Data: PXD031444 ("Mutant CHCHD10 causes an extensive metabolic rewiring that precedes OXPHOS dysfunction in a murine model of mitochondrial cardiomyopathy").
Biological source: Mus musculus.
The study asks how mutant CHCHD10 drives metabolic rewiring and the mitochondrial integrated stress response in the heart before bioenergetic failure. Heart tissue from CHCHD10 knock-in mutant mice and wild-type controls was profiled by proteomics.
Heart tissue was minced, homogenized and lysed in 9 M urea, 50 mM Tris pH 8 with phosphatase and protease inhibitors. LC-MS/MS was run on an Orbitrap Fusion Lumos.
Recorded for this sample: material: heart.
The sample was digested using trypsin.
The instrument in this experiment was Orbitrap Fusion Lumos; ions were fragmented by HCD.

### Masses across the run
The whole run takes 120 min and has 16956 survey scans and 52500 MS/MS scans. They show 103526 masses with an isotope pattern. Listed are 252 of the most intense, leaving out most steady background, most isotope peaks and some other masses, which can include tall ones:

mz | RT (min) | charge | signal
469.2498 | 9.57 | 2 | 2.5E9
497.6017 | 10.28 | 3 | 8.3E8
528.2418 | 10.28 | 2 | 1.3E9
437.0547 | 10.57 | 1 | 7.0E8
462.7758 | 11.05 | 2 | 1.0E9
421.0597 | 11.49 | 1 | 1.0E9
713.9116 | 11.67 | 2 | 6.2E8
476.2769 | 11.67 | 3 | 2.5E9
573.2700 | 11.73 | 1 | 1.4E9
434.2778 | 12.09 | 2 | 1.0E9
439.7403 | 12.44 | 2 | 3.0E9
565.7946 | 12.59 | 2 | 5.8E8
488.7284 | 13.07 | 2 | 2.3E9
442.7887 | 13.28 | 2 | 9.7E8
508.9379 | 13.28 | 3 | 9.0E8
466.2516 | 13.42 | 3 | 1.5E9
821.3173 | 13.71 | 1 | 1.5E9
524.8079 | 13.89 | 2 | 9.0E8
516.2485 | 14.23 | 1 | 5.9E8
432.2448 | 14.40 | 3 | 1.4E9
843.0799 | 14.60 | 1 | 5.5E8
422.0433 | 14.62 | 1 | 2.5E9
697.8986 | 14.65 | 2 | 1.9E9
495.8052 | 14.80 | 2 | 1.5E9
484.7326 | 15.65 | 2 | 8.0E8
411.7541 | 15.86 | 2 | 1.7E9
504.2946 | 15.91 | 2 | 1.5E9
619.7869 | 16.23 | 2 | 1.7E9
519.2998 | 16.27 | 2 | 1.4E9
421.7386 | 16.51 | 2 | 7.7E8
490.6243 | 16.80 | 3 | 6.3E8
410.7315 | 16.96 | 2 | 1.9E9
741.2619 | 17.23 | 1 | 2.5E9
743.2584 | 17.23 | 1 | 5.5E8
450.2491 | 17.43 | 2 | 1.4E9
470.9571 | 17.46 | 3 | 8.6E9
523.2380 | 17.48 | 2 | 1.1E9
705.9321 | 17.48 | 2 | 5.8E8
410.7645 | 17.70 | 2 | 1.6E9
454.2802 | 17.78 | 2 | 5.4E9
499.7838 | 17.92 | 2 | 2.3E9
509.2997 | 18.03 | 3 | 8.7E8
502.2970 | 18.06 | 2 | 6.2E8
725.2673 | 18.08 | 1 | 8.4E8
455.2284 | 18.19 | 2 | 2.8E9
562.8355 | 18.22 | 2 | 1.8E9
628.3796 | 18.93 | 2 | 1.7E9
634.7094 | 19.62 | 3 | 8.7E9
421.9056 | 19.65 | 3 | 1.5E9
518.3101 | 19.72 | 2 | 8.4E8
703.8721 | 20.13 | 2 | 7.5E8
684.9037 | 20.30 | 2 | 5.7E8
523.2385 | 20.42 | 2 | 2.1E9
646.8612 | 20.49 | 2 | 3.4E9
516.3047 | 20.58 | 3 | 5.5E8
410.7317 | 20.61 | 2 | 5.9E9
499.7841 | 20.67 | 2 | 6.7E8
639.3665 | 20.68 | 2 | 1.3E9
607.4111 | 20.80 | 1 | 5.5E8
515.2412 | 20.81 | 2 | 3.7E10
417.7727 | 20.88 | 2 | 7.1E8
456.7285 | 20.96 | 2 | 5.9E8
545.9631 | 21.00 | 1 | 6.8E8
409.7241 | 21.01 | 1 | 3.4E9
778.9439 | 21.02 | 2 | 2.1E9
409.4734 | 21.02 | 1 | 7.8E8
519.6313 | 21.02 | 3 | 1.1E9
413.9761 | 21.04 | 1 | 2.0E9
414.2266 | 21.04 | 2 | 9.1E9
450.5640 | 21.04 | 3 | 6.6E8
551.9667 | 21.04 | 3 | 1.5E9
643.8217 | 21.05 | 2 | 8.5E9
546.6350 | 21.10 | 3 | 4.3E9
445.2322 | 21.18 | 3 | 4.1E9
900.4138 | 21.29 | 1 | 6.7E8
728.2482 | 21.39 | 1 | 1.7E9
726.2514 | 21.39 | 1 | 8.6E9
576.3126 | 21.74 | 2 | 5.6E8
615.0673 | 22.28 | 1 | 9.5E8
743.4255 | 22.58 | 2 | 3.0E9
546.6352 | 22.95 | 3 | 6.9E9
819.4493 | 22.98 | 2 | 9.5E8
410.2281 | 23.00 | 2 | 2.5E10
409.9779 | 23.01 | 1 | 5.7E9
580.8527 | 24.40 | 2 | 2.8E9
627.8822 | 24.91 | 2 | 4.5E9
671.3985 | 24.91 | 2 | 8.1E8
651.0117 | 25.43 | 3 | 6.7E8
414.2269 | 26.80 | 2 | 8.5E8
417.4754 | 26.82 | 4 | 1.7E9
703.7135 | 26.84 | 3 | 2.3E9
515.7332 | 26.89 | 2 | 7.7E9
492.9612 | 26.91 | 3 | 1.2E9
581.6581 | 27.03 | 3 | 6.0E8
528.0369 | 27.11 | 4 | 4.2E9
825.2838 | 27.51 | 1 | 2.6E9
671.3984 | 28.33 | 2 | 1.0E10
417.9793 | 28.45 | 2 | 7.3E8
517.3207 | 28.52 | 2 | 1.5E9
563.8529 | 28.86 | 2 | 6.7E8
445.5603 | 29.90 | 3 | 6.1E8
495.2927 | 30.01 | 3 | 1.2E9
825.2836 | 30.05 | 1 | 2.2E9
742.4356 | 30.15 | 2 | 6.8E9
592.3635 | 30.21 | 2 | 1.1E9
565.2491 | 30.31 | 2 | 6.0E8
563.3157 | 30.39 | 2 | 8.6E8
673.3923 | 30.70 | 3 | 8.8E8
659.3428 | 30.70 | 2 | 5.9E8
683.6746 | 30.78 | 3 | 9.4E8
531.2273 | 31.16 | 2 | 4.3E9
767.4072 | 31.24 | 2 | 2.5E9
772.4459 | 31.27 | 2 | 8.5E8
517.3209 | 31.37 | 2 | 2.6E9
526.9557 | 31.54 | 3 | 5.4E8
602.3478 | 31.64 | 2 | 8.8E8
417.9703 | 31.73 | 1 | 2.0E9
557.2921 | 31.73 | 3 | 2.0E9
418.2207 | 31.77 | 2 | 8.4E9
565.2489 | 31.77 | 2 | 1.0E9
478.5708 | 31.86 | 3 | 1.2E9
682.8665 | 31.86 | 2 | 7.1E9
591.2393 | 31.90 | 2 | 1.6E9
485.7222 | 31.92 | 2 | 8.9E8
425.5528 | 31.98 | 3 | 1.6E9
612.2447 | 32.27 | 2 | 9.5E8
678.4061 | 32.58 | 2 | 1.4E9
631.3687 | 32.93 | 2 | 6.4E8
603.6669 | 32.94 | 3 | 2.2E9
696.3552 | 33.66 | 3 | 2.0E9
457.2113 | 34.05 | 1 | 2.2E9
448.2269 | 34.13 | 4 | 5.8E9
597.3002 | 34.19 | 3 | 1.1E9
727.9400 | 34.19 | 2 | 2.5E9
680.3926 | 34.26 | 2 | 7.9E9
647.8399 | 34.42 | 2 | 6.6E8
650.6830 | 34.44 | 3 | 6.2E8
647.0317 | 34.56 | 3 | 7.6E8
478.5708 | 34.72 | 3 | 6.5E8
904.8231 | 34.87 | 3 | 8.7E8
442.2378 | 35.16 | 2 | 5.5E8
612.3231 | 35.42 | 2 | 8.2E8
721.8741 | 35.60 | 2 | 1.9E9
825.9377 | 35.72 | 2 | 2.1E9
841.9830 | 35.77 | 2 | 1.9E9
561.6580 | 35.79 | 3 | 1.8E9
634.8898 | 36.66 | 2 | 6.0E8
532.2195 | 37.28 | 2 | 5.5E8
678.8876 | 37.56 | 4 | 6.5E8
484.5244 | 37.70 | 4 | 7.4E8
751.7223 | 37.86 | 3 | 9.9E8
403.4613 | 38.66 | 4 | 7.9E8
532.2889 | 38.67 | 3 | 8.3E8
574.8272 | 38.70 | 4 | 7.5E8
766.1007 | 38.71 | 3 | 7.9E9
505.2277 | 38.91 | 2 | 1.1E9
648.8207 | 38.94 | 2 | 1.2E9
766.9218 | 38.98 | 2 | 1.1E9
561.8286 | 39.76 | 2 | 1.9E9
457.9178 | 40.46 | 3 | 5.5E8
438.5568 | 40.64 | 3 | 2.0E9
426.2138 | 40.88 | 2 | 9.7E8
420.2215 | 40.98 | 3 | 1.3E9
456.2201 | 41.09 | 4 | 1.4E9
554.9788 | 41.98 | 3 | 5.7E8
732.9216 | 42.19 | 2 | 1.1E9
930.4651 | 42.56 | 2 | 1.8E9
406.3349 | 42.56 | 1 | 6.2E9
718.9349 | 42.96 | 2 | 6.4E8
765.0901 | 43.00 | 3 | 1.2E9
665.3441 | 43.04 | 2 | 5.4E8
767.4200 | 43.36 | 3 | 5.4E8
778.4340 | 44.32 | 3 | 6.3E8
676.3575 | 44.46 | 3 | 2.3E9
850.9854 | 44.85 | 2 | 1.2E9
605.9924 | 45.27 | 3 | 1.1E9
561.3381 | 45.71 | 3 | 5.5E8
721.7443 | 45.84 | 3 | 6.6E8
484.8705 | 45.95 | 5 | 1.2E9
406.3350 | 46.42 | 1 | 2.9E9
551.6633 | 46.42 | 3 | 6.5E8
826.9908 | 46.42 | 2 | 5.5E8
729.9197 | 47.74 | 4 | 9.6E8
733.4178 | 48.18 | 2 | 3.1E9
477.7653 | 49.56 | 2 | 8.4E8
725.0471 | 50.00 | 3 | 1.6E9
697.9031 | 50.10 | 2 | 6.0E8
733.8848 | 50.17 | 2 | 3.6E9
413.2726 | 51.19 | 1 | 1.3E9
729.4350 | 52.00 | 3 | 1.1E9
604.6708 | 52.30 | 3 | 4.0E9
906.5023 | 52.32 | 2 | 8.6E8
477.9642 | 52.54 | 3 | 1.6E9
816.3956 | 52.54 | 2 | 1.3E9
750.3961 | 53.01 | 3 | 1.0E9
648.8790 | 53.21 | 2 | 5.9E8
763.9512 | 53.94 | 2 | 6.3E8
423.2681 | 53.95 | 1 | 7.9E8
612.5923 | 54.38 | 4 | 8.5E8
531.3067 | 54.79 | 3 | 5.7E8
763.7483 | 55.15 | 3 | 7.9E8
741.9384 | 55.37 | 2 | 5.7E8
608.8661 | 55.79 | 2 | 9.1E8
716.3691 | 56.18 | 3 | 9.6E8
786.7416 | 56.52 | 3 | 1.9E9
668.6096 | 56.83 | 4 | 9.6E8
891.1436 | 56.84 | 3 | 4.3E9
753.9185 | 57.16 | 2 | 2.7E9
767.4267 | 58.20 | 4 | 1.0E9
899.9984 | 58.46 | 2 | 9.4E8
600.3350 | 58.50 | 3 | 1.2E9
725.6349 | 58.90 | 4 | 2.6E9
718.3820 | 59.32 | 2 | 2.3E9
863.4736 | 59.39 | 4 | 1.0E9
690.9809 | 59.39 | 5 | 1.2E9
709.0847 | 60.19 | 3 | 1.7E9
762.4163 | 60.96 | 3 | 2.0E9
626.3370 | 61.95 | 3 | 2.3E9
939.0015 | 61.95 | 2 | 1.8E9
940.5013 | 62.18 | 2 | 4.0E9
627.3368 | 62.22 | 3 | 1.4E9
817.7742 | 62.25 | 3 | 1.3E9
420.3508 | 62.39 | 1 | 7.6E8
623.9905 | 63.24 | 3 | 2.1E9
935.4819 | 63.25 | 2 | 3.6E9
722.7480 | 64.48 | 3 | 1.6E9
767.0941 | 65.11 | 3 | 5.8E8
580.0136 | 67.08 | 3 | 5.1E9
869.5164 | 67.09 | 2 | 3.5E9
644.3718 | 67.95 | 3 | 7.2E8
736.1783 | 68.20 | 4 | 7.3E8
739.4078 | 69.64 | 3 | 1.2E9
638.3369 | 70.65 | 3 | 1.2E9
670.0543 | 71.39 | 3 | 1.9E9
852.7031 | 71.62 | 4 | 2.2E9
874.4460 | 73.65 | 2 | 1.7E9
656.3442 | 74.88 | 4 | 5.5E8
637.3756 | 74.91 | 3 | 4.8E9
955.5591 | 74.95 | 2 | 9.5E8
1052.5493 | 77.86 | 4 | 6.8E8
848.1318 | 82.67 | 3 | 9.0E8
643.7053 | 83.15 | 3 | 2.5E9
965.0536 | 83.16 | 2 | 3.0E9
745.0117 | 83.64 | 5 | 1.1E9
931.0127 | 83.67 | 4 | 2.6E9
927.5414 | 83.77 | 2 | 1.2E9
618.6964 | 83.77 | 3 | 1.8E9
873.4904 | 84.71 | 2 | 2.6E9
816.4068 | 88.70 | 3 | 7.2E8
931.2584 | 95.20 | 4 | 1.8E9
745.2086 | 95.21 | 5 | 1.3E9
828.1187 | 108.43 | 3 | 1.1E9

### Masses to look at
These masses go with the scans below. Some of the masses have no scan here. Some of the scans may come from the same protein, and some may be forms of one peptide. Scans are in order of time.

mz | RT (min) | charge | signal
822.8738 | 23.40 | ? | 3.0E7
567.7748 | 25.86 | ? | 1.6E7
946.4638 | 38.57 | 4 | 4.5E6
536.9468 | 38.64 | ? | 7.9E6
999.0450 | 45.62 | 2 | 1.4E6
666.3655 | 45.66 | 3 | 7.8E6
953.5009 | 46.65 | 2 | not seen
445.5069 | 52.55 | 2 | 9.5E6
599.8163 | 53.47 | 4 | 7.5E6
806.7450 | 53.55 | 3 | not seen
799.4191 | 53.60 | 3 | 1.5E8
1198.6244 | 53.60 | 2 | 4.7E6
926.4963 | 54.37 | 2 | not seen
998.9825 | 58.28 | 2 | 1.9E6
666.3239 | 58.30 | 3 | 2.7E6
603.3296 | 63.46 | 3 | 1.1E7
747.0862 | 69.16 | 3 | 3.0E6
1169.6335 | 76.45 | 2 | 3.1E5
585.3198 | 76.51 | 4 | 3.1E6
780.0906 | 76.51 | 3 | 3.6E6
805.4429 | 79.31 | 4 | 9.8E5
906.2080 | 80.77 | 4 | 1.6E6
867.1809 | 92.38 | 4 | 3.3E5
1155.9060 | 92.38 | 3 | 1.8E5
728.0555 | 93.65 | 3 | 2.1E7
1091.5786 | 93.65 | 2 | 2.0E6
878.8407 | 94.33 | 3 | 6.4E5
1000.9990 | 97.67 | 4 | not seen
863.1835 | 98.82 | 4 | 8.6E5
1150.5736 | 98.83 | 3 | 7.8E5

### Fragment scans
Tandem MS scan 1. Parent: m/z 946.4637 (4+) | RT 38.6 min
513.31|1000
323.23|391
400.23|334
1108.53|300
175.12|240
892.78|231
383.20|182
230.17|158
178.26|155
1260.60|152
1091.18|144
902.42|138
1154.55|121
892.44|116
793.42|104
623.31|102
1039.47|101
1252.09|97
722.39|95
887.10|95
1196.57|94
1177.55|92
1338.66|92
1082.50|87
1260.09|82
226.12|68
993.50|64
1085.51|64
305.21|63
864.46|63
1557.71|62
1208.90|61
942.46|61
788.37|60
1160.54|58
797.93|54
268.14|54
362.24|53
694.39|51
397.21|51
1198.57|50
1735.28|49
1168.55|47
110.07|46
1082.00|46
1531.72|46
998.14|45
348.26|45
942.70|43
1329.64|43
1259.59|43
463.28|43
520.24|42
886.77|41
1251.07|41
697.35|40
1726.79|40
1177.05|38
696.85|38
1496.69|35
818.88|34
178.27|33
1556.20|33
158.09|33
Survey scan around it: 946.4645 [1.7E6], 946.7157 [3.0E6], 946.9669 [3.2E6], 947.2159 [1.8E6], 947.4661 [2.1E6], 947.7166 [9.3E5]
Candidate peptides: unassigned

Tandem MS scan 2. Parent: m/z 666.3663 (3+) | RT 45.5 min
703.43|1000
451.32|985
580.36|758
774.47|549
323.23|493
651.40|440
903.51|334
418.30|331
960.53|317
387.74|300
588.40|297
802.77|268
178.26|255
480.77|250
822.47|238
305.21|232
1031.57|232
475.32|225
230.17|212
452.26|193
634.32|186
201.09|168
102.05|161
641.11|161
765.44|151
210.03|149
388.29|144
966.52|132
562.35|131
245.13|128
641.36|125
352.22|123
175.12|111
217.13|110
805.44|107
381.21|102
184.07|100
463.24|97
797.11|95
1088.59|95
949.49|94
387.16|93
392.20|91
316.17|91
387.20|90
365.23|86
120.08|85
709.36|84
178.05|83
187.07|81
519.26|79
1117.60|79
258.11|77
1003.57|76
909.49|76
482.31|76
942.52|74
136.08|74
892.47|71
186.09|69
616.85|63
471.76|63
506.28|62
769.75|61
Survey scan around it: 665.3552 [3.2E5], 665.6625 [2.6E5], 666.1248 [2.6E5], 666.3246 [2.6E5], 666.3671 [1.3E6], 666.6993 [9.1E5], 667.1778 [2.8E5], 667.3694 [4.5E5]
Candidate peptides: {"[+304.2071]-IGLDAEGAGSGNAEK[+304.2071]": "99%"}
Source protein: Uroporphyrinogen-III synthase (Uros, P51163)
Peaks accounted for:
- y1, 451.32
- y2, 580.36
- y3, 651.40
- y4, 765.44
- y5, 822.47
- y6, 909.49
- y7, 966.52
- b1, 418.30
- b2, 475.32
- b3, 588.40
- b4, 703.43
- b5, 774.47
- b6, 903.51
- b7, 960.53
- b8, 1031.57
- b9, 1088.59
- y2-H2O, 562.35
- y5-NH3, 805.44
- y6-NH3, 892.47
- y7-NH3, 949.49
- b7-H2O, 942.52
- a8, 1003.57
- internal-NA, 186.09
- internal-DA, 187.07
- internal-AE, 201.09
- internal-AEG, 258.11
- E immonium, 102.05
- tag ion, 305.21

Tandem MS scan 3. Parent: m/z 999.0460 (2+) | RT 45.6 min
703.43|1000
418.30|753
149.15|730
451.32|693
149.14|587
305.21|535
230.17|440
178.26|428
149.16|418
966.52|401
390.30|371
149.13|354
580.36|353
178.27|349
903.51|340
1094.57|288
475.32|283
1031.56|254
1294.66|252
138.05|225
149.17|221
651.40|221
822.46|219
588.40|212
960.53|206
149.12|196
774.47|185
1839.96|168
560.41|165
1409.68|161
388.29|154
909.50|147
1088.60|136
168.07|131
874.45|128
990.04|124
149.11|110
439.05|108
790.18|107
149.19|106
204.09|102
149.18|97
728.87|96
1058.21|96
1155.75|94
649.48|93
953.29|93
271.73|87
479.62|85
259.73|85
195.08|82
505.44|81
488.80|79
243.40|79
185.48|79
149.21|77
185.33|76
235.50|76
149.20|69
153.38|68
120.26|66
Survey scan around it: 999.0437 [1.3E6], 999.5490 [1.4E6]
Same neutral mass as scan 2, in a different charge state and at about the same time. The peaks in common include that scan's b8, b9, y1, y2, y3, y5, y6 and y7.
Candidate peptides: {"[+304.2071]-IGLDAEGAGSGNAEK[+304.2071]": "99%"}
Source protein: Uroporphyrinogen-III synthase (Uros, P51163)
Peaks accounted for:
- y1, 451.32
- y2, 580.36
- y3, 651.40
- y5, 822.46
- y6, 909.50
- y7, 966.52
- y9, 1094.57
- y11, 1294.66
- y12, 1409.68
- b1, 418.30
- b2, 475.32
- b3, 588.40
- b4, 703.43
- b5, 774.47
- b6, 903.51
- b7, 960.53
- b8, 1031.56
- b9, 1088.60
- a1, 390.30
- a3, 560.41
- prec-H2O(2+), 990.04
- tag ion, 305.21

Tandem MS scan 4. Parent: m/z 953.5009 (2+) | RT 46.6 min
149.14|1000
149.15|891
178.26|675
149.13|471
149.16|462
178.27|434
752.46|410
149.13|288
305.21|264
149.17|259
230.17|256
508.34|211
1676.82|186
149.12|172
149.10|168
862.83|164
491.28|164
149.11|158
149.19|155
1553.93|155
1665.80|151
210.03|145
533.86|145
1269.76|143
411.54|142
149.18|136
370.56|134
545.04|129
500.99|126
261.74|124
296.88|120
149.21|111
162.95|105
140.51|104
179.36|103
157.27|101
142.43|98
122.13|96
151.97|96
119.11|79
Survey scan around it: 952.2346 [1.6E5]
Candidate peptides: {"[+304.2071]-EGVSSTC[+57.0215]EPFGK[+304.2071]": "90%"}
Source protein: Synaptosomal-associated protein 47 (Snap47, Q8R570)
Peaks accounted for:
- y2, 508.34
- y4, 752.46
- b2, 491.28
- tag ion, 305.21

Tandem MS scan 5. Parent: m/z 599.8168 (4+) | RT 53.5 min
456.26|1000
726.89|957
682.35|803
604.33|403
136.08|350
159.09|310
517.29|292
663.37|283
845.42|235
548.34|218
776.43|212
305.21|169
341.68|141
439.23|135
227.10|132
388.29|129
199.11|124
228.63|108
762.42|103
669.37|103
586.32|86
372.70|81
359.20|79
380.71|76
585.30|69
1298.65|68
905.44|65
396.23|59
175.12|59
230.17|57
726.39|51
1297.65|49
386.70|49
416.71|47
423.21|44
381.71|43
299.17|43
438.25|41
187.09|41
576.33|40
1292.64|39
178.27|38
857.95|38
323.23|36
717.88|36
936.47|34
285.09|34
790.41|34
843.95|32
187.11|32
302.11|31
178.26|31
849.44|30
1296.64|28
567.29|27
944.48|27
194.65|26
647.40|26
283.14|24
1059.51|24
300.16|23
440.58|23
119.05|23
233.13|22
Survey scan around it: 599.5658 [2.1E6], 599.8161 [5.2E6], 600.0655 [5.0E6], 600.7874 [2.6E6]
Candidate peptides: {"[+304.2071]-PDSWDK[+304.2071]DVYPEPPSR": "99%"}
Source protein: NADH dehydrogenase [ubiquinone] 1 beta subcomplex subunit 10 (Ndufb10, Q9DCS9)
Peaks accounted for:
- y1, 175.12
- y3, 359.20
- y4, 456.26
- y4(2+), 228.63
- y5, 585.30
- y6, 682.35
- y6(2+), 341.68
- y7, 845.42
- y7(2+), 423.21
- y8, 944.48
- y9, 1059.51
- b2, 517.29
- b3, 604.33
- b4, 790.41
- b5, 905.44
- b6(2+), 669.37
- b7(2+), 726.89
- b8(2+), 776.43
- b9(2+), 857.95
- y4-H2O, 438.25
- y4-NH3, 439.23
- y5-H2O, 567.29
- b3-H2O, 586.32
- b7-H2O(2+), 717.88
- b9-NH3(2+), 849.44
- a3, 576.33
- internal-PE-CO, 199.11
- internal-PE, 227.10
- internal-WD, 302.11
- internal-DK[+304.2071], 548.34
- internal-K[+304.2071]DV, 647.40
- internal-DK[+304.2071]D, 663.37
- Y immonium, 136.08
- W immonium, 159.09
- tag ion, 305.21

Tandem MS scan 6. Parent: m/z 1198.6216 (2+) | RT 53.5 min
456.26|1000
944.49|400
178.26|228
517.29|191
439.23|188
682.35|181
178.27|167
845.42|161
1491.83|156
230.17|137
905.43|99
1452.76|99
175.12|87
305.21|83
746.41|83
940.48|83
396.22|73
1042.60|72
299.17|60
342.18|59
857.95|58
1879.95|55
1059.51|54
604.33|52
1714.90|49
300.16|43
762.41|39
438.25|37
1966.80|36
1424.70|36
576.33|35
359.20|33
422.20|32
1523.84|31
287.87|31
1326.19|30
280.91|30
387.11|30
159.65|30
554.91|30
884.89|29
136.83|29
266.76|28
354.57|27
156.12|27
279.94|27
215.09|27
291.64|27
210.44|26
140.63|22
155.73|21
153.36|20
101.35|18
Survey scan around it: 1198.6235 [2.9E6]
The same neutral mass as scan 5, in a different charge state and at about the same time. The peaks in common include scan 5's b9(2+), y1, y3, y4, y6, y7, y8 and y9.
Candidate peptides: {"[+304.2071]-PDSWDK[+304.2071]DVYPEPPSR": "99%"}
Source protein: NADH dehydrogenase [ubiquinone] 1 beta subcomplex subunit 10 (Ndufb10, Q9DCS9)
Peaks accounted for:
- y1, 175.12
- y3, 359.20
- y4, 456.26
- y6, 682.35
- y7, 845.42
- y8, 944.49
- y9, 1059.51
- y10(2+), 746.41
- y13, 1879.95
- y13(2+), 940.48
- b2, 517.29
- b3, 604.33
- b5, 905.43
- b7, 1452.76
- b9, 1714.90
- b9(2+), 857.95
- y3-NH3, 342.18
- y4-H2O, 438.25
- y4-NH3, 439.23
- a3, 576.33
- tag ion, 305.21

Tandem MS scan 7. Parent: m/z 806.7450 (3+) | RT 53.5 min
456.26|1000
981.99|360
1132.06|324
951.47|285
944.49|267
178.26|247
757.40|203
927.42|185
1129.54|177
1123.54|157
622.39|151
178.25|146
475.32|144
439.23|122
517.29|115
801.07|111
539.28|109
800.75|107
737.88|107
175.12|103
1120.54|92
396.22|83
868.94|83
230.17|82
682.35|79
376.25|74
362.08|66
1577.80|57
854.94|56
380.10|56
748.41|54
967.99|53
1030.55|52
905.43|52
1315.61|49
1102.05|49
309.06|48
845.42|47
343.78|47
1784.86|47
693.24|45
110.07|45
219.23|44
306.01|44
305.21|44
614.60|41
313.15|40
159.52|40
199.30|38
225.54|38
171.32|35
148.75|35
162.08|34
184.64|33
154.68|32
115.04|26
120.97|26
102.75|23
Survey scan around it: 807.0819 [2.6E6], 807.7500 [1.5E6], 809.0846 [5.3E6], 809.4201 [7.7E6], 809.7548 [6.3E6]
Compared with scan 5, the neutral mass is about 21.98 Da heavier. Shared peaks include scan 5's b2, b5, y1, y4, y6, y7 and y8. Moved by the same mass, divided by the ion's charge: scan 5's b7(2+) to 737.88, b9(2+) to 868.94.
Candidate peptides: {"[+304.2071]-PDSWDK[+304.2071]DVYPEPPSR plus a sodium ion in place of a proton (+21.982 Da), site not determined": "90%"}
Source protein: NADH dehydrogenase [ubiquinone] 1 beta subcomplex subunit 10 (Ndufb10, Q9DCS9)
Peaks accounted for:
- y1, 175.12
- y4, 456.26
- y6, 682.35
- y7, 845.42
- y8, 944.49
- y10(2+), 757.40
- y13(2+), 951.47
- b2, 517.29
- b5, 905.43
- b7(2+), 737.88
- b9(2+), 868.94
- b11(2+), 981.99
- y4-NH3, 439.23
- prec-H2O(3+), 800.75
- prec-NH3(3+), 801.07
- tag ion, 305.21

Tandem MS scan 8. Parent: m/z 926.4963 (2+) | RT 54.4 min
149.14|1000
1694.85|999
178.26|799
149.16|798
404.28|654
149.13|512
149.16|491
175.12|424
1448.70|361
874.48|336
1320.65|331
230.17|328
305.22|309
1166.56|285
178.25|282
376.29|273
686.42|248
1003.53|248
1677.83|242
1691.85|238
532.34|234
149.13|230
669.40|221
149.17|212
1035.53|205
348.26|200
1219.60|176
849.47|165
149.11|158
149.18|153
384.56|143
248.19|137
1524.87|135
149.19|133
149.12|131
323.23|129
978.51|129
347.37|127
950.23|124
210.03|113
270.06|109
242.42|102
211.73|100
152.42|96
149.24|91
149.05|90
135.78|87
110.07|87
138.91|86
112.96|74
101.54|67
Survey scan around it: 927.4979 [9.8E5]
Candidate peptides: {"[+304.2071]-VQTSEEGMPLSTIR": "99%"}
Source protein: Cyclin-dependent kinase 6 (Cdk6, Q64261)
Peaks accounted for:
- y1, 175.12
- y6, 686.42
- y8, 874.48
- y9, 1003.53
- y11, 1219.60
- y12, 1320.65
- y13, 1448.70
- b1, 404.28
- b2, 532.34
- b5, 849.47
- b6, 978.51
- b7, 1035.53
- b8, 1166.56
- y6-NH3, 669.40
- a1, 376.29
- tag ion, 305.22

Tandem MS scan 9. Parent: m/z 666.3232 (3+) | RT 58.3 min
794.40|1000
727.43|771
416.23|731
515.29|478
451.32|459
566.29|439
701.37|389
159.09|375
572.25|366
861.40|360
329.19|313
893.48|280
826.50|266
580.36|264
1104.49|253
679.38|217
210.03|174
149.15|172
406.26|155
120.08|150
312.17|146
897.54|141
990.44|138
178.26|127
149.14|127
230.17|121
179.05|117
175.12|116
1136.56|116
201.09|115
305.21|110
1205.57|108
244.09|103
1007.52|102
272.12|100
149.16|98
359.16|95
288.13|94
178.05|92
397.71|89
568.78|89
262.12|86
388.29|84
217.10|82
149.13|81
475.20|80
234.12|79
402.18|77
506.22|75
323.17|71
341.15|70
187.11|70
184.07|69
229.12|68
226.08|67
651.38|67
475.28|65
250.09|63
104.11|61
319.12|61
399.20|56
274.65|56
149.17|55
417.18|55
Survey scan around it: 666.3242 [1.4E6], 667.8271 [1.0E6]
Candidate peptides: {"[+304.2071]-TC[+57.0215]IDVNEC[+57.0215]WVSPGR": "99%"}
Source protein: Fibulin-2 (Fbln2, P37889)
Peaks accounted for:
- y1, 175.12
- y3, 329.19
- y4, 416.23
- y5, 515.29
- y6, 701.37
- y7, 861.40
- y8, 990.44
- y9, 1104.49
- b1, 406.26
- b2, 566.29
- b3, 679.38
- b4, 794.40
- b5, 893.48
- b6, 1007.52
- b7, 1136.56
- y3-NH3, 312.17
- y4-NH3, 399.20
- a3, 651.38
- internal-VS, 187.11
- internal-NE-H2O, 226.08
- internal-ID, 229.12
- internal-NE, 244.09
- W immonium, 159.09
- tag ion, 305.21

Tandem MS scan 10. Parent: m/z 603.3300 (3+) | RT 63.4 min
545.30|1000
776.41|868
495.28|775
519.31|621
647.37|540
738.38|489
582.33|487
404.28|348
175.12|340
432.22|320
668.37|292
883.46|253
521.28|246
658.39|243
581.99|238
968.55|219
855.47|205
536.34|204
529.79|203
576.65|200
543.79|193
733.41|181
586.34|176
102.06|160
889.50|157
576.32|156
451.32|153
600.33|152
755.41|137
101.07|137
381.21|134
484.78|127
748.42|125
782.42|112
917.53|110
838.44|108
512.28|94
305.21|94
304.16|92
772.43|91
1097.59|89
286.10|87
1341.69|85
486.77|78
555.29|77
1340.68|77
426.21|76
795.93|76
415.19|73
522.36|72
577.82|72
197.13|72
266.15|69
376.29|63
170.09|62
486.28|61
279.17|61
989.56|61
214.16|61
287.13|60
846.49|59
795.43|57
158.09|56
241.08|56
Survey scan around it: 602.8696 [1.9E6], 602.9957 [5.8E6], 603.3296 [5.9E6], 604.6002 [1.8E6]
Candidate peptides: {"[+304.2071]-VDQEIM[+15.9949]NIIQER": "90%"}
Source protein: NADH dehydrogenase [ubiquinone] 1 beta subcomplex subunit 10 (Ndufb10, Q9DCS9)
Peaks accounted for:
- y1, 175.12
- y2, 304.16
- y3, 432.22
- y4, 545.30
- y5, 658.39
- y6, 772.43
- b1, 404.28
- b2, 519.31
- b3, 647.37
- b4, 776.41
- b5, 889.50
- y1-NH3, 158.09
- y2-NH3, 287.13
- y3-NH3, 415.19
- y6-NH3, 755.41
- y7-CH4SO, 855.47
- y8-CH4SO, 968.55
- y9-CH4SO, 1097.59
- y11-CH4SO, 1340.68
- a1, 376.29
- a4, 748.42
- prec-CH4SO(3+), 581.99
- Q immonium, 101.07
- E immonium, 102.06
- tag ion, 305.21
- prec-CH4SO(3+) M+1, 582.33
- y11-CH4SO M+1, 1341.69

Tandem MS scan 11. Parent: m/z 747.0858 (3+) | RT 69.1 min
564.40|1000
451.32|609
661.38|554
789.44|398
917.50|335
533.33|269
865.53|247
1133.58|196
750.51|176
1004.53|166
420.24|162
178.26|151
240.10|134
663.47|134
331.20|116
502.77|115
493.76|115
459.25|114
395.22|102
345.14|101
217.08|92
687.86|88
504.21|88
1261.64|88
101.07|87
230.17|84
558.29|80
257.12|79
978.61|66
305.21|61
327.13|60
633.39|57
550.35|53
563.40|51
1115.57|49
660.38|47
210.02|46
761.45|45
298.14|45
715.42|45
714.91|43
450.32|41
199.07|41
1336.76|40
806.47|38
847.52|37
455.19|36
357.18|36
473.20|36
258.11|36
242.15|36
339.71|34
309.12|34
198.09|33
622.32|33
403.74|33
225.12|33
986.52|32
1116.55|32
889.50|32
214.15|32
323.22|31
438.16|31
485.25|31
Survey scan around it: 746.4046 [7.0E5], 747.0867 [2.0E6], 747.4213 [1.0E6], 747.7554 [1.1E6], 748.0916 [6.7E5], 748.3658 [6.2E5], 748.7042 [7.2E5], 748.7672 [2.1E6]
Candidate peptides: {"[+304.2071]-DLQQQSEQLDSVLK[+304.2071]": "99%"}
Source protein: Synaptosomal-associated protein 47 (Snap47, Q8R570)
Peaks accounted for:
- y1, 451.32
- y2, 564.40
- y3, 663.47
- y4, 750.51
- y5, 865.53
- y6, 978.61
- b1, 420.24
- b2, 533.33
- b3, 661.38
- b4, 789.44
- b5, 917.50
- b6, 1004.53
- b7, 1133.58
- b8, 1261.64
- y5-H2O, 847.52
- b6-H2O, 986.52
- b7-H2O, 1115.57
- b7-NH3, 1116.55
- a3, 633.39
- a4, 761.45
- a5, 889.50
- internal-SE-H2O, 199.07
- internal-LQ-CO, 214.15
- internal-SE, 217.08
- internal-EQ-H2O, 240.10
- internal-LQ, 242.15
- internal-QQ, 257.12
- internal-EQ, 258.11
- internal-QSE-H2O, 327.13
- internal-QSE, 345.14
- internal-QLD, 357.18
- internal-QQSE, 473.20
- Q immonium, 101.07
- tag ion, 305.21

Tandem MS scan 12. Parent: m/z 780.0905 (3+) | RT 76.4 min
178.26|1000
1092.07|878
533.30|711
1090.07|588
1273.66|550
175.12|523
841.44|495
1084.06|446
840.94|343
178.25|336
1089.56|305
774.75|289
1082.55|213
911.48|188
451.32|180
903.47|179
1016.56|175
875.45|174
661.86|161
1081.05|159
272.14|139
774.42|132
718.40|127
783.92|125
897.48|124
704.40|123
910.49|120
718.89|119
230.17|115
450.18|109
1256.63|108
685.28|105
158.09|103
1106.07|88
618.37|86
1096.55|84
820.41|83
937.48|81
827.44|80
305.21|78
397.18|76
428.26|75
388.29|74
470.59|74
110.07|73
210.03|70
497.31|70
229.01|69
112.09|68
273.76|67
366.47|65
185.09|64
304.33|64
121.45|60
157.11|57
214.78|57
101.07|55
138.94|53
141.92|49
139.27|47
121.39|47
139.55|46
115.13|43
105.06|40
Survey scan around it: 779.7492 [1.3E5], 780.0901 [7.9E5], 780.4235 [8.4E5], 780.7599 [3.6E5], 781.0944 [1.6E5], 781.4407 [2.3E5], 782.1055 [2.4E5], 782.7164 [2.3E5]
Candidate peptides: {"RDFK[+304.2071]VDQEIMNIIQER": "99%"}
Source protein: NADH dehydrogenase [ubiquinone] 1 beta subcomplex subunit 10 (Ndufb10, Q9DCS9)
Peaks accounted for:
- y1, 175.12
- y7, 903.47
- y8, 1016.56
- y10, 1273.66
- b2, 272.14
- b6(2+), 533.30
- b8(2+), 661.86
- b9(2+), 718.40
- b10(2+), 783.92
- b11(2+), 840.94
- b12(2+), 897.48
- y1-H2O, 157.11
- y1-NH3, 158.09
- y10-NH3, 1256.63
- prec-NH3(3+), 774.42
- Q immonium, 101.07
- R-NH3 immonium, 112.09
- tag ion, 305.21
- prec-NH3(3+) M+1, 774.75
- b11(2+) M+1, 841.44

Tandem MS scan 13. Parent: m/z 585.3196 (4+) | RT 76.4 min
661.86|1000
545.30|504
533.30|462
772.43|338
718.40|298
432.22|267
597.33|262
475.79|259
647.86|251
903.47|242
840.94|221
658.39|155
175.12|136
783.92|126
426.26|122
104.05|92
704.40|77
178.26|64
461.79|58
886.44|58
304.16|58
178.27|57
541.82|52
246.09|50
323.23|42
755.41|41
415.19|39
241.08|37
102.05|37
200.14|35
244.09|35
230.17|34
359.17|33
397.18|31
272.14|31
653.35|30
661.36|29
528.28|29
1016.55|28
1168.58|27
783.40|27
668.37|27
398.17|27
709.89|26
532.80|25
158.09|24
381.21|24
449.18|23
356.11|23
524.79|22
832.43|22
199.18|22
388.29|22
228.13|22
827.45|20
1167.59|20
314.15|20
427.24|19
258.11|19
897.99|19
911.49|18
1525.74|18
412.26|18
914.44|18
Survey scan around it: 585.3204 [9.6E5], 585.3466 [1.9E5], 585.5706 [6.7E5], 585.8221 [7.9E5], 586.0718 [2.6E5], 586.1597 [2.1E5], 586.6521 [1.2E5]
The same neutral mass as scan 12, in a different charge state and at about the same time. Shared peaks include scan 12's b6(2+), b8(2+), b9(2+), b10(2+), b11(2+), y1, y7 and y8.
Candidate peptides: {"RDFK[+304.2071]VDQEIMNIIQER": "99%"}
Source protein: NADH dehydrogenase [ubiquinone] 1 beta subcomplex subunit 10 (Ndufb10, Q9DCS9)
Peaks accounted for:
- y1, 175.12
- y2, 304.16
- y3, 432.22
- y4, 545.30
- y5, 658.39
- y6, 772.43
- y7, 903.47
- y8, 1016.55
- b2, 272.14
- b4(2+), 426.26
- b5(2+), 475.79
- b6(2+), 533.30
- b7(2+), 597.33
- b8(2+), 661.86
- b9(2+), 718.40
- b10(2+), 783.92
- b11(2+), 840.94
- y1-NH3, 158.09
- y3-NH3, 415.19
- y4-NH3, 528.28
- y6-NH3, 755.41
- y7-NH3, 886.44
- b6-NH3(2+), 524.79
- b8-NH3(2+), 653.35
- b9-NH3(2+), 709.89
- b11-NH3(2+), 832.43
- internal-NI-CO, 200.14
- internal-NI, 228.13
- internal-DQ, 244.09
- internal-MN, 246.09
- internal-QE, 258.11
- internal-IMN, 359.17
- E immonium, 102.05
- M immonium, 104.05

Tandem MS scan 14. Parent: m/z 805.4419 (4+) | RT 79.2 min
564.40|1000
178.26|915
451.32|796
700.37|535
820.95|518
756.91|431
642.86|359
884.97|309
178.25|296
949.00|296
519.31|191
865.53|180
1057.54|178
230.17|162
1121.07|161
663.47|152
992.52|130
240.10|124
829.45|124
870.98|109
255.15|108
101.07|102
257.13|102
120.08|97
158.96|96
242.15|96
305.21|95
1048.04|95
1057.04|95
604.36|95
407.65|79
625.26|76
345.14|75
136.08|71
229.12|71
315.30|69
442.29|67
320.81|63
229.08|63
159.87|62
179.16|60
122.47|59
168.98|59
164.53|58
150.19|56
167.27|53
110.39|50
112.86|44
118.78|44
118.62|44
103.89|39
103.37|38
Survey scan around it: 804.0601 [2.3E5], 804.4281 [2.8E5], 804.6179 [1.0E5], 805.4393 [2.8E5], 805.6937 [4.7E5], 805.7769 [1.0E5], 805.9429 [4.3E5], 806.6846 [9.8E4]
Compared with scan 11, the neutral mass is about 979.50 Da heavier. The peaks in common include scan 11's y1, y2, y3 and y5.
Candidate peptides: {"[+304.2071]-MEDTAK[+304.2071]DLQQQSEQLDSVLK[+304.2071]": "99%"}
Source protein: Synaptosomal-associated protein 47 (Snap47, Q8R570)
Peaks accounted for:
- y1, 451.32
- y2, 564.40
- y3, 663.47
- y5, 865.53
- b6(2+), 642.86
- b7(2+), 700.37
- b8(2+), 756.91
- b9(2+), 820.95
- b10(2+), 884.97
- b11(2+), 949.00
- b12(2+), 992.52
- b13(2+), 1057.04
- b14(2+), 1121.07
- b13-H2O(2+), 1048.04
- internal-DL, 229.12
- internal-LQ, 242.15
- internal-QQ, 257.13
- internal-QSE, 345.14
- Q immonium, 101.07
- tag ion, 305.21
- b13(2+) M+1, 1057.54

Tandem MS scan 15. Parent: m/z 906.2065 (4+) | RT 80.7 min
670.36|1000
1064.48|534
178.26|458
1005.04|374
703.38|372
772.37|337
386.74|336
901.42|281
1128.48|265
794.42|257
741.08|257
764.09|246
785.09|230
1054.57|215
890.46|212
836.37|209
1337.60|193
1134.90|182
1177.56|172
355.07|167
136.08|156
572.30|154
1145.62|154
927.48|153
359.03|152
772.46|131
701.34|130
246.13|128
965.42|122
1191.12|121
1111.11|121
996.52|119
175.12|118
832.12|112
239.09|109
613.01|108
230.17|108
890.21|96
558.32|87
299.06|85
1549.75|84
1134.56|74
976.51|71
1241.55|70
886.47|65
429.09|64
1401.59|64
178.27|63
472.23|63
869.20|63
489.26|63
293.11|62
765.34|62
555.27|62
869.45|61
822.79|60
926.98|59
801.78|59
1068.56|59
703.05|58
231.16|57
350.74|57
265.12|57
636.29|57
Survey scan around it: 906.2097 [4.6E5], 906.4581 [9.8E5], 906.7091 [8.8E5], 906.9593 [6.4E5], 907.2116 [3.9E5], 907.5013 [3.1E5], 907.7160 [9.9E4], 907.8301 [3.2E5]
Candidate peptides: {"[+304.2071]-RVPDITEC[+57.0215]K[+304.2071]EGDVLC[+57.0215]IYEAEM[+15.9949]QWR": "99%"}
Source protein: NADH dehydrogenase [ubiquinone] 1 beta subcomplex subunit 10 (Ndufb10, Q9DCS9)
Peaks accounted for:
- y1, 175.12
- y3, 489.26
- y4, 636.29
- y5, 765.34
- y6, 836.37
- y7, 965.42
- y8, 1128.48
- y9, 1241.55
- y10, 1401.59
- b1(2+), 231.16
- b4, 772.46
- b4(2+), 386.74
- b7(2+), 558.32
- b10(3+), 613.01
- b12(2+), 1005.04
- b12(3+), 670.36
- b13(2+), 1054.57
- b13(3+), 703.38
- b14(2+), 1111.11
- b14(3+), 741.08
- b15(2+), 1191.12
- b15(3+), 794.42
- b16(3+), 832.12
- b17(3+), 886.47
- y3-NH3, 472.23
- y4-CH4SO, 572.30
- y5-CH4SO, 701.34
- y6-CH4SO, 772.37
- y7-CH4SO, 901.42
- y8-CH4SO, 1064.48
- y9-CH4SO, 1177.56
- y10-CH4SO, 1337.60
- y12-CH4SO, 1549.75
- b12-NH3(2+), 996.52
- prec-CH4SO(4+), 890.21
- internal-YE-CO, 265.12
- internal-YE, 293.11
- Y immonium, 136.08
- prec-CH4SO(4+) M+1, 890.46

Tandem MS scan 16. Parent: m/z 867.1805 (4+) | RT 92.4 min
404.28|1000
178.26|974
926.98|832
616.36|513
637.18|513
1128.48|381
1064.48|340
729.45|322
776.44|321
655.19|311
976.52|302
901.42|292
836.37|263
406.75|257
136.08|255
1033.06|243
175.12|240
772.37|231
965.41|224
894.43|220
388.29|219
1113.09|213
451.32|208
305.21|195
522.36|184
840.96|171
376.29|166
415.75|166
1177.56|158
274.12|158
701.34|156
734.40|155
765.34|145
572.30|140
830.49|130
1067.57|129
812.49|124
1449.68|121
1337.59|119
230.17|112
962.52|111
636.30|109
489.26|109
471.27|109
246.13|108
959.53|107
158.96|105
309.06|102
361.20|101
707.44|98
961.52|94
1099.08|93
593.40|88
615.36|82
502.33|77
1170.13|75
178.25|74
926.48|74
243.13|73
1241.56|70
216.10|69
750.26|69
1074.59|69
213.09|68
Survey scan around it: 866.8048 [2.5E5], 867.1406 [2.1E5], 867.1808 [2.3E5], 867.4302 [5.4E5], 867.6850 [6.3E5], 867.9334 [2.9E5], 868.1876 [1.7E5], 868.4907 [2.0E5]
Relative to scan 15, the neutral mass is about 156.10 Da lighter. Recurring here: scan 15's y1, y3, y4, y5, y6, y7, y8 and y9. Moved by the same mass, divided by the ion's charge: that scan's b4 to 616.36 (b3 here), b12(2+) to 926.98 (b11(2+) here), b13(2+) to 976.52 (b12(2+) here), b14(2+) to 1033.06 (b13(2+) here), b15(2+) to 1113.09 (b14(2+) here).
Candidate peptides: {"[+304.2071]-VPDITEC[+57.0215]K[+304.2071]EGDVLC[+57.0215]IYEAEM[+15.9949]QWR": "99%"}
Source protein: NADH dehydrogenase [ubiquinone] 1 beta subcomplex subunit 10 (Ndufb10, Q9DCS9)
Peaks accounted for:
- y1, 175.12
- y2, 361.20
- y3, 489.26
- y4, 636.30
- y5, 765.34
- y6, 836.37
- y7, 965.41
- y8, 1128.48
- y9, 1241.56
- b1, 404.28
- b3, 616.36
- b4, 729.45
- b5, 830.49
- b6, 959.53
- b8(2+), 776.44
- b9(2+), 840.96
- b11(2+), 926.98
- b12(2+), 976.52
- b13(2+), 1033.06
- b14(2+), 1113.09
- y4-CH4SO, 572.30
- y5-CH4SO, 701.34
- y6-CH4SO, 772.37
- y7-CH4SO, 901.42
- y8-CH4SO, 1064.48
- y9-CH4SO, 1177.56
- y10-CH4SO, 1337.59
- b5-H2O, 812.49
- a1, 376.29
- internal-PD, 213.09
- internal-LC[+57.0215]-CO, 246.13
- internal-LC[+57.0215], 274.12
- internal-K[+304.2071]EGD, 734.40
- Y immonium, 136.08
- tag ion, 305.21

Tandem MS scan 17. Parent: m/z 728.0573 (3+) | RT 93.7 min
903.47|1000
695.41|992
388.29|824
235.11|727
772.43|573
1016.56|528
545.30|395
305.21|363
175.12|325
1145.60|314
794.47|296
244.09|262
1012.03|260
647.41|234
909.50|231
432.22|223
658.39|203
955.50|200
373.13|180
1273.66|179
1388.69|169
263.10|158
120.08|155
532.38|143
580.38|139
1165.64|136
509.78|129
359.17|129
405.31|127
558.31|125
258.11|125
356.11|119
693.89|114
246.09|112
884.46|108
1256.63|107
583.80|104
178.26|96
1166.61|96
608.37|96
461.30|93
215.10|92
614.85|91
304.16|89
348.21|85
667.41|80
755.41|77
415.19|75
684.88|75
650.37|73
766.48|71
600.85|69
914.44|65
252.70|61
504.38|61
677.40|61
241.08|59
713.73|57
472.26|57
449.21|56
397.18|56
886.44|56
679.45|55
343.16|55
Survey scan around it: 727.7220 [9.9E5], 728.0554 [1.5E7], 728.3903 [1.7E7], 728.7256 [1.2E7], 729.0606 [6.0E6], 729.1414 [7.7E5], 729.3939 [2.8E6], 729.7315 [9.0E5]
Compared with scan 13, this peptide measures about 156.10 Da lighter. Recurring here: that scan's y1, y2, y3, y4, y5, y6, y7 and y8. Moved by the same mass, divided by the ion's charge: scan 13's b4(2+) to 348.21 (b3(2+) here), b8(2+) to 583.80 (b7(2+) here).
Candidate peptides: {"DFK[+304.2071]VDQEIMNIIQER": "99%"}
Source protein: NADH dehydrogenase [ubiquinone] 1 beta subcomplex subunit 10 (Ndufb10, Q9DCS9)
Peaks accounted for:
- y1, 175.12
- y2, 304.16
- y3, 432.22
- y4, 545.30
- y5, 658.39
- y6, 772.43
- y7, 903.47
- y8, 1016.56
- y9, 1145.60
- y10, 1273.66
- y11, 1388.69
- b2, 263.10
- b3, 695.41
- b3(2+), 348.21
- b4, 794.47
- b5, 909.50
- b7, 1166.61
- b7(2+), 583.80
- y3-NH3, 415.19
- y6-NH3, 755.41
- y7-NH3, 886.44
- y10-NH3, 1256.63
- b3-H2O, 677.40
- a2, 235.11
- a3, 667.41
- a4, 766.48
- internal-VD, 215.10
- internal-DQ, 244.09
- internal-MN, 246.09
- internal-QE, 258.11
- internal-VDQ, 343.16
- internal-IMN, 359.17
- internal-DQE, 373.13
- internal-IMNI, 472.26
- internal-K[+304.2071]V-CO, 504.38
- internal-K[+304.2071]V, 532.38
- internal-FK[+304.2071], 580.38
- internal-K[+304.2071]VD, 647.41
- internal-FK[+304.2071]V, 679.45
- F immonium, 120.08
- tag ion, 305.21

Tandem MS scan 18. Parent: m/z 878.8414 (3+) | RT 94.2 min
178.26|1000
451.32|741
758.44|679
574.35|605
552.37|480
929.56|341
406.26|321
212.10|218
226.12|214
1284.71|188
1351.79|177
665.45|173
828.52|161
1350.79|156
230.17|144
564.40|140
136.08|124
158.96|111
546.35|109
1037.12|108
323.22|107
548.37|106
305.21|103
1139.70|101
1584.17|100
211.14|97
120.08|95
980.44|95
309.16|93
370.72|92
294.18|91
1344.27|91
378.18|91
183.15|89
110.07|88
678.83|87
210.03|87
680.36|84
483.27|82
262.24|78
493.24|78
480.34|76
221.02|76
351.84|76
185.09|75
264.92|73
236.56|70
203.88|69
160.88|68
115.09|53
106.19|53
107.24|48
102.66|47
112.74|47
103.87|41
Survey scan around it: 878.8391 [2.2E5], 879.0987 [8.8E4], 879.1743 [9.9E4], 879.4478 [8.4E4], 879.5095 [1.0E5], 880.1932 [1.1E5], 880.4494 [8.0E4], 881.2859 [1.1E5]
Candidate peptides: {"[+304.2071]-TPAPSPQTSLPNPITYLTK[+304.2071]": "99%"}
Source protein: NADH dehydrogenase [ubiquinone] 1 beta subcomplex subunit 10 (Ndufb10, Q9DCS9)
Peaks accounted for:
- y1, 451.32
- y2, 552.37
- y3, 665.45
- y4, 828.52
- y5, 929.56
- y7, 1139.70
- y9, 1350.79
- b1, 406.26
- b3, 574.35
- b5, 758.44
- b10, 1284.71
- a3, 546.35
- internal-LP-CO, 183.15
- internal-PS, 185.09
- internal-LP, 211.14
- internal-PN, 212.10
- internal-PQ, 226.12
- internal-PNP, 309.16
- Y immonium, 136.08
- tag ion, 305.21
- y9 M+1, 1351.79

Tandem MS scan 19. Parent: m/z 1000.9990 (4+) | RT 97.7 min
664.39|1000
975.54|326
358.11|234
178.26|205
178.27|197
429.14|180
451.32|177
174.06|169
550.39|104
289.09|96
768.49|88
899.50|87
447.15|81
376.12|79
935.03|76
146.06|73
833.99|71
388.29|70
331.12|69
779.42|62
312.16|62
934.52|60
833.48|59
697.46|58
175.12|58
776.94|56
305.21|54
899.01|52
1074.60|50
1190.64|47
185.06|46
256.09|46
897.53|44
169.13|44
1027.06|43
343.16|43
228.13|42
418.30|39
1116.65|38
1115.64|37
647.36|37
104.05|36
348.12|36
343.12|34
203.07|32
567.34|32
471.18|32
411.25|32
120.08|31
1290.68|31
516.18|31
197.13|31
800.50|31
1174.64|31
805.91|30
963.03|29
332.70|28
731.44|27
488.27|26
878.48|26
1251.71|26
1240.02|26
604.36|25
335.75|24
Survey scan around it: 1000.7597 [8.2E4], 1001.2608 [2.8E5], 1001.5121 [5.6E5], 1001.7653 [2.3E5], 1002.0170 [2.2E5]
Candidate peptides: {"[+42.0106]-MDSASQDINLNSPNK[+304.2071]GVLSDFMTDVPVDPGVVHR": "90%"}
Source protein: Tumor protein D54 (Tpd52l2, Q9CYZ2)
Peaks accounted for:
- y1, 175.12
- y3, 411.25
- y5, 567.34
- y6, 664.39
- y6(2+), 332.70
- y7, 779.42
- y9, 975.54
- y9(2+), 488.27
- y10, 1074.60
- y12, 1290.68
- b1, 174.06
- b2, 289.09
- b3, 376.12
- b4, 447.15
- y6-NH3, 647.36
- b3-H2O, 358.11
- b4-H2O, 429.14
- b5-H2O, 516.18
- a1, 146.06
- a3, 348.12
- internal-VP-CO, 169.13
- internal-DS-H2O, 185.06
- internal-VP, 197.13
- internal-DS, 203.07
- internal-IN, 228.13
- internal-DVP, 312.16
- internal-SQD, 331.12
- internal-DIN, 343.16
- internal-SPNK[+304.2071], 731.44
- internal-PNK[+304.2071]GV, 800.50
- M immonium, 104.05
- F immonium, 120.08
- tag ion, 305.21

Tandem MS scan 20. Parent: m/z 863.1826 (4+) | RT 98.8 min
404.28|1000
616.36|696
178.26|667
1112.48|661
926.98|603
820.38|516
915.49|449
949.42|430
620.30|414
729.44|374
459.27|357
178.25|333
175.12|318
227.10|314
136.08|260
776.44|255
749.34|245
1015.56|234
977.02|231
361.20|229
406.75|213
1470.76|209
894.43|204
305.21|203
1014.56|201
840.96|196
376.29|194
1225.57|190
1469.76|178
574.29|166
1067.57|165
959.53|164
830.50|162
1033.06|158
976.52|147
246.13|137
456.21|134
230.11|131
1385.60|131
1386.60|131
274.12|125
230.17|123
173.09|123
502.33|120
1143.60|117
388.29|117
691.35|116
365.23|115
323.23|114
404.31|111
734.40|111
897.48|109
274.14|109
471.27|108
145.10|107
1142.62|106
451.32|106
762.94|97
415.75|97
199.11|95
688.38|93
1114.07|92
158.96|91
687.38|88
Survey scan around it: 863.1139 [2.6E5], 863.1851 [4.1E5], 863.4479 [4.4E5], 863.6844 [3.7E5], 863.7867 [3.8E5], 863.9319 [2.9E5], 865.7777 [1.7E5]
Compared with scan 16, the neutral mass is about 15.99 Da lighter. The peaks in common include scan 16's b6, b8(2+), b9(2+), b11(2+), b12(2+), b13(2+), y1 and y2. Shifted by that mass: that scan's y4 to 620.30, y5 to 749.34, y6 to 820.38, y7 to 949.42, y8 to 1112.48.
Candidate peptides: {"[+304.2071]-VPDITEC[+57.0215]K[+304.2071]EGDVLC[+57.0215]IYEAEMQWR": "99%"}
Source protein: NADH dehydrogenase [ubiquinone] 1 beta subcomplex subunit 10 (Ndufb10, Q9DCS9)
Peaks accounted for:
- y1, 175.12
- y2, 361.20
- y4, 620.30
- y5, 749.34
- y6, 820.38
- y7, 949.42
- y8, 1112.48
- y9, 1225.57
- y10, 1385.60
- b1, 404.28
- b3, 616.36
- b4, 729.44
- b5, 830.50
- b6, 959.53
- b8(2+), 776.44
- b9(2+), 840.96
- b11(2+), 926.98
- b12(2+), 976.52
- b13(2+), 1033.06
- a1, 376.29
- internal-LC[+57.0215]-CO, 246.13
- internal-LC[+57.0215], 274.12
- internal-K[+304.2071]EGD, 734.40
- Y immonium, 136.08
- tag ion, 305.21
- b12(2+) M+1, 977.02
- y10 M+1, 1386.60

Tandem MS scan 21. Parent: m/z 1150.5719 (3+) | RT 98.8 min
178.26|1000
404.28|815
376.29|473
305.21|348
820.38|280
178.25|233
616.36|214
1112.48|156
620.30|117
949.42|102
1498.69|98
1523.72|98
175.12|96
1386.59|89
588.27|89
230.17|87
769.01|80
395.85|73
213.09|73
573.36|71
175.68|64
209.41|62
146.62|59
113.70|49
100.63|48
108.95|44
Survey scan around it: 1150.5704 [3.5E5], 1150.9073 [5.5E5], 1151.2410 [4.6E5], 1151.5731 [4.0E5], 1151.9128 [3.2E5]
Same neutral mass as scan 20, at another charge and at about the same time. The peaks in common include that scan's b1, b3, y1, y4, y6, y7 and y8.
Candidate peptides: {"[+304.2071]-VPDITEC[+57.0215]K[+304.2071]EGDVLC[+57.0215]IYEAEMQWR": "90%"}
Source protein: NADH dehydrogenase [ubiquinone] 1 beta subcomplex subunit 10 (Ndufb10, Q9DCS9)
Peaks accounted for:
- y1, 175.12
- y4, 620.30
- y6, 820.38
- y7, 949.42
- y8, 1112.48
- y11, 1498.69
- y22(2+), 1523.72
- b1, 404.28
- b3, 616.36
- a1, 376.29
- internal-PD, 213.09
- tag ion, 305.21

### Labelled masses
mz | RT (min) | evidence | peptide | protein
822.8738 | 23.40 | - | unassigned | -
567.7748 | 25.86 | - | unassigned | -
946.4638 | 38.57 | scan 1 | unassigned | -
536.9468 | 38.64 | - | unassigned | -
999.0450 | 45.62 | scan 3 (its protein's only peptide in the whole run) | [+304.2071]-IGLDAEGAGSGNAEK[+304.2071] | Uros (rests on one peptide)
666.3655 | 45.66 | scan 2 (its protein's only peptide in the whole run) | [+304.2071]-IGLDAEGAGSGNAEK[+304.2071] | Uros (rests on one peptide)
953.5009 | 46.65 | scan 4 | [+304.2071]-EGVSSTC[+57.0215]EPFGK[+304.2071] | Snap47
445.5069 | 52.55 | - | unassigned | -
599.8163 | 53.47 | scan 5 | [+304.2071]-PDSWDK[+304.2071]DVYPEPPSR | Ndufb10
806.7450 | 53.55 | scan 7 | [+304.2071]-PDSWDK[+304.2071]DVYPEPPSR with a sodium ion in place of a proton (+21.982 Da); the site is not settled | Ndufb10
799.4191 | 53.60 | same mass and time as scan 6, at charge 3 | [+304.2071]-PDSWDK[+304.2071]DVYPEPPSR | Ndufb10
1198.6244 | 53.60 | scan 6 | [+304.2071]-PDSWDK[+304.2071]DVYPEPPSR | Ndufb10
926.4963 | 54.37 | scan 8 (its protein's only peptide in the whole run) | [+304.2071]-VQTSEEGMPLSTIR | Cdk6 (rests on one peptide)
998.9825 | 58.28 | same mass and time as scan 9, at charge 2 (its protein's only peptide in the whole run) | [+304.2071]-TC[+57.0215]IDVNEC[+57.0215]WVSPGR | Fbln2 (rests on one peptide)
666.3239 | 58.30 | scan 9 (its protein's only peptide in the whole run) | [+304.2071]-TC[+57.0215]IDVNEC[+57.0215]WVSPGR | Fbln2 (rests on one peptide)
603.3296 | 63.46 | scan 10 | [+304.2071]-VDQEIM[+15.9949]NIIQER | Ndufb10
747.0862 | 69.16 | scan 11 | [+304.2071]-DLQQQSEQLDSVLK[+304.2071] | Snap47
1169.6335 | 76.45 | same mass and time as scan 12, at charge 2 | RDFK[+304.2071]VDQEIMNIIQER | Ndufb10
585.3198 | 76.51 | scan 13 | RDFK[+304.2071]VDQEIMNIIQER | Ndufb10
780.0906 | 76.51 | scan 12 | RDFK[+304.2071]VDQEIMNIIQER | Ndufb10
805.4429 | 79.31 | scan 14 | [+304.2071]-MEDTAK[+304.2071]DLQQQSEQLDSVLK[+304.2071] | Snap47
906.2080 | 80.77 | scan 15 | [+304.2071]-RVPDITEC[+57.0215]K[+304.2071]EGDVLC[+57.0215]IYEAEM[+15.9949]QWR | Ndufb10
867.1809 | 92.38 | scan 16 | [+304.2071]-VPDITEC[+57.0215]K[+304.2071]EGDVLC[+57.0215]IYEAEM[+15.9949]QWR | Ndufb10
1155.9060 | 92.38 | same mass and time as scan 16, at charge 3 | [+304.2071]-VPDITEC[+57.0215]K[+304.2071]EGDVLC[+57.0215]IYEAEM[+15.9949]QWR | Ndufb10
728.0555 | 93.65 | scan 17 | DFK[+304.2071]VDQEIMNIIQER | Ndufb10
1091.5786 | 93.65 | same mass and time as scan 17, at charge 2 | DFK[+304.2071]VDQEIMNIIQER | Ndufb10
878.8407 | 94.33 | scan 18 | [+304.2071]-TPAPSPQTSLPNPITYLTK[+304.2071] | Ndufb10
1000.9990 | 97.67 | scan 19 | [+42.0106]-MDSASQDINLNSPNK[+304.2071]GVLSDFMTDVPVDPGVVHR | Tpd52l2
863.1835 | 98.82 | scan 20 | [+304.2071]-VPDITEC[+57.0215]K[+304.2071]EGDVLC[+57.0215]IYEAEMQWR | Ndufb10
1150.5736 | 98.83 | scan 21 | [+304.2071]-VPDITEC[+57.0215]K[+304.2071]EGDVLC[+57.0215]IYEAEMQWR | Ndufb10

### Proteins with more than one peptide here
- Scans 4, 11 and 14: 3 peptides of Synaptosomal-associated protein 47 (Snap47, Q8R570). These scans cover residues 133-152 and 194-205 of its 413 residues.
- Scans 5, 6, 7, 10, 12, 13, 15, 16, 17, 18, 20 and 21: 7 peptides of NADH dehydrogenase [ubiquinone] 1 beta subcomplex subunit 10 (Ndufb10, Q9DCS9). These scans cover residues 2-35 and 70-109 of its 176 residues.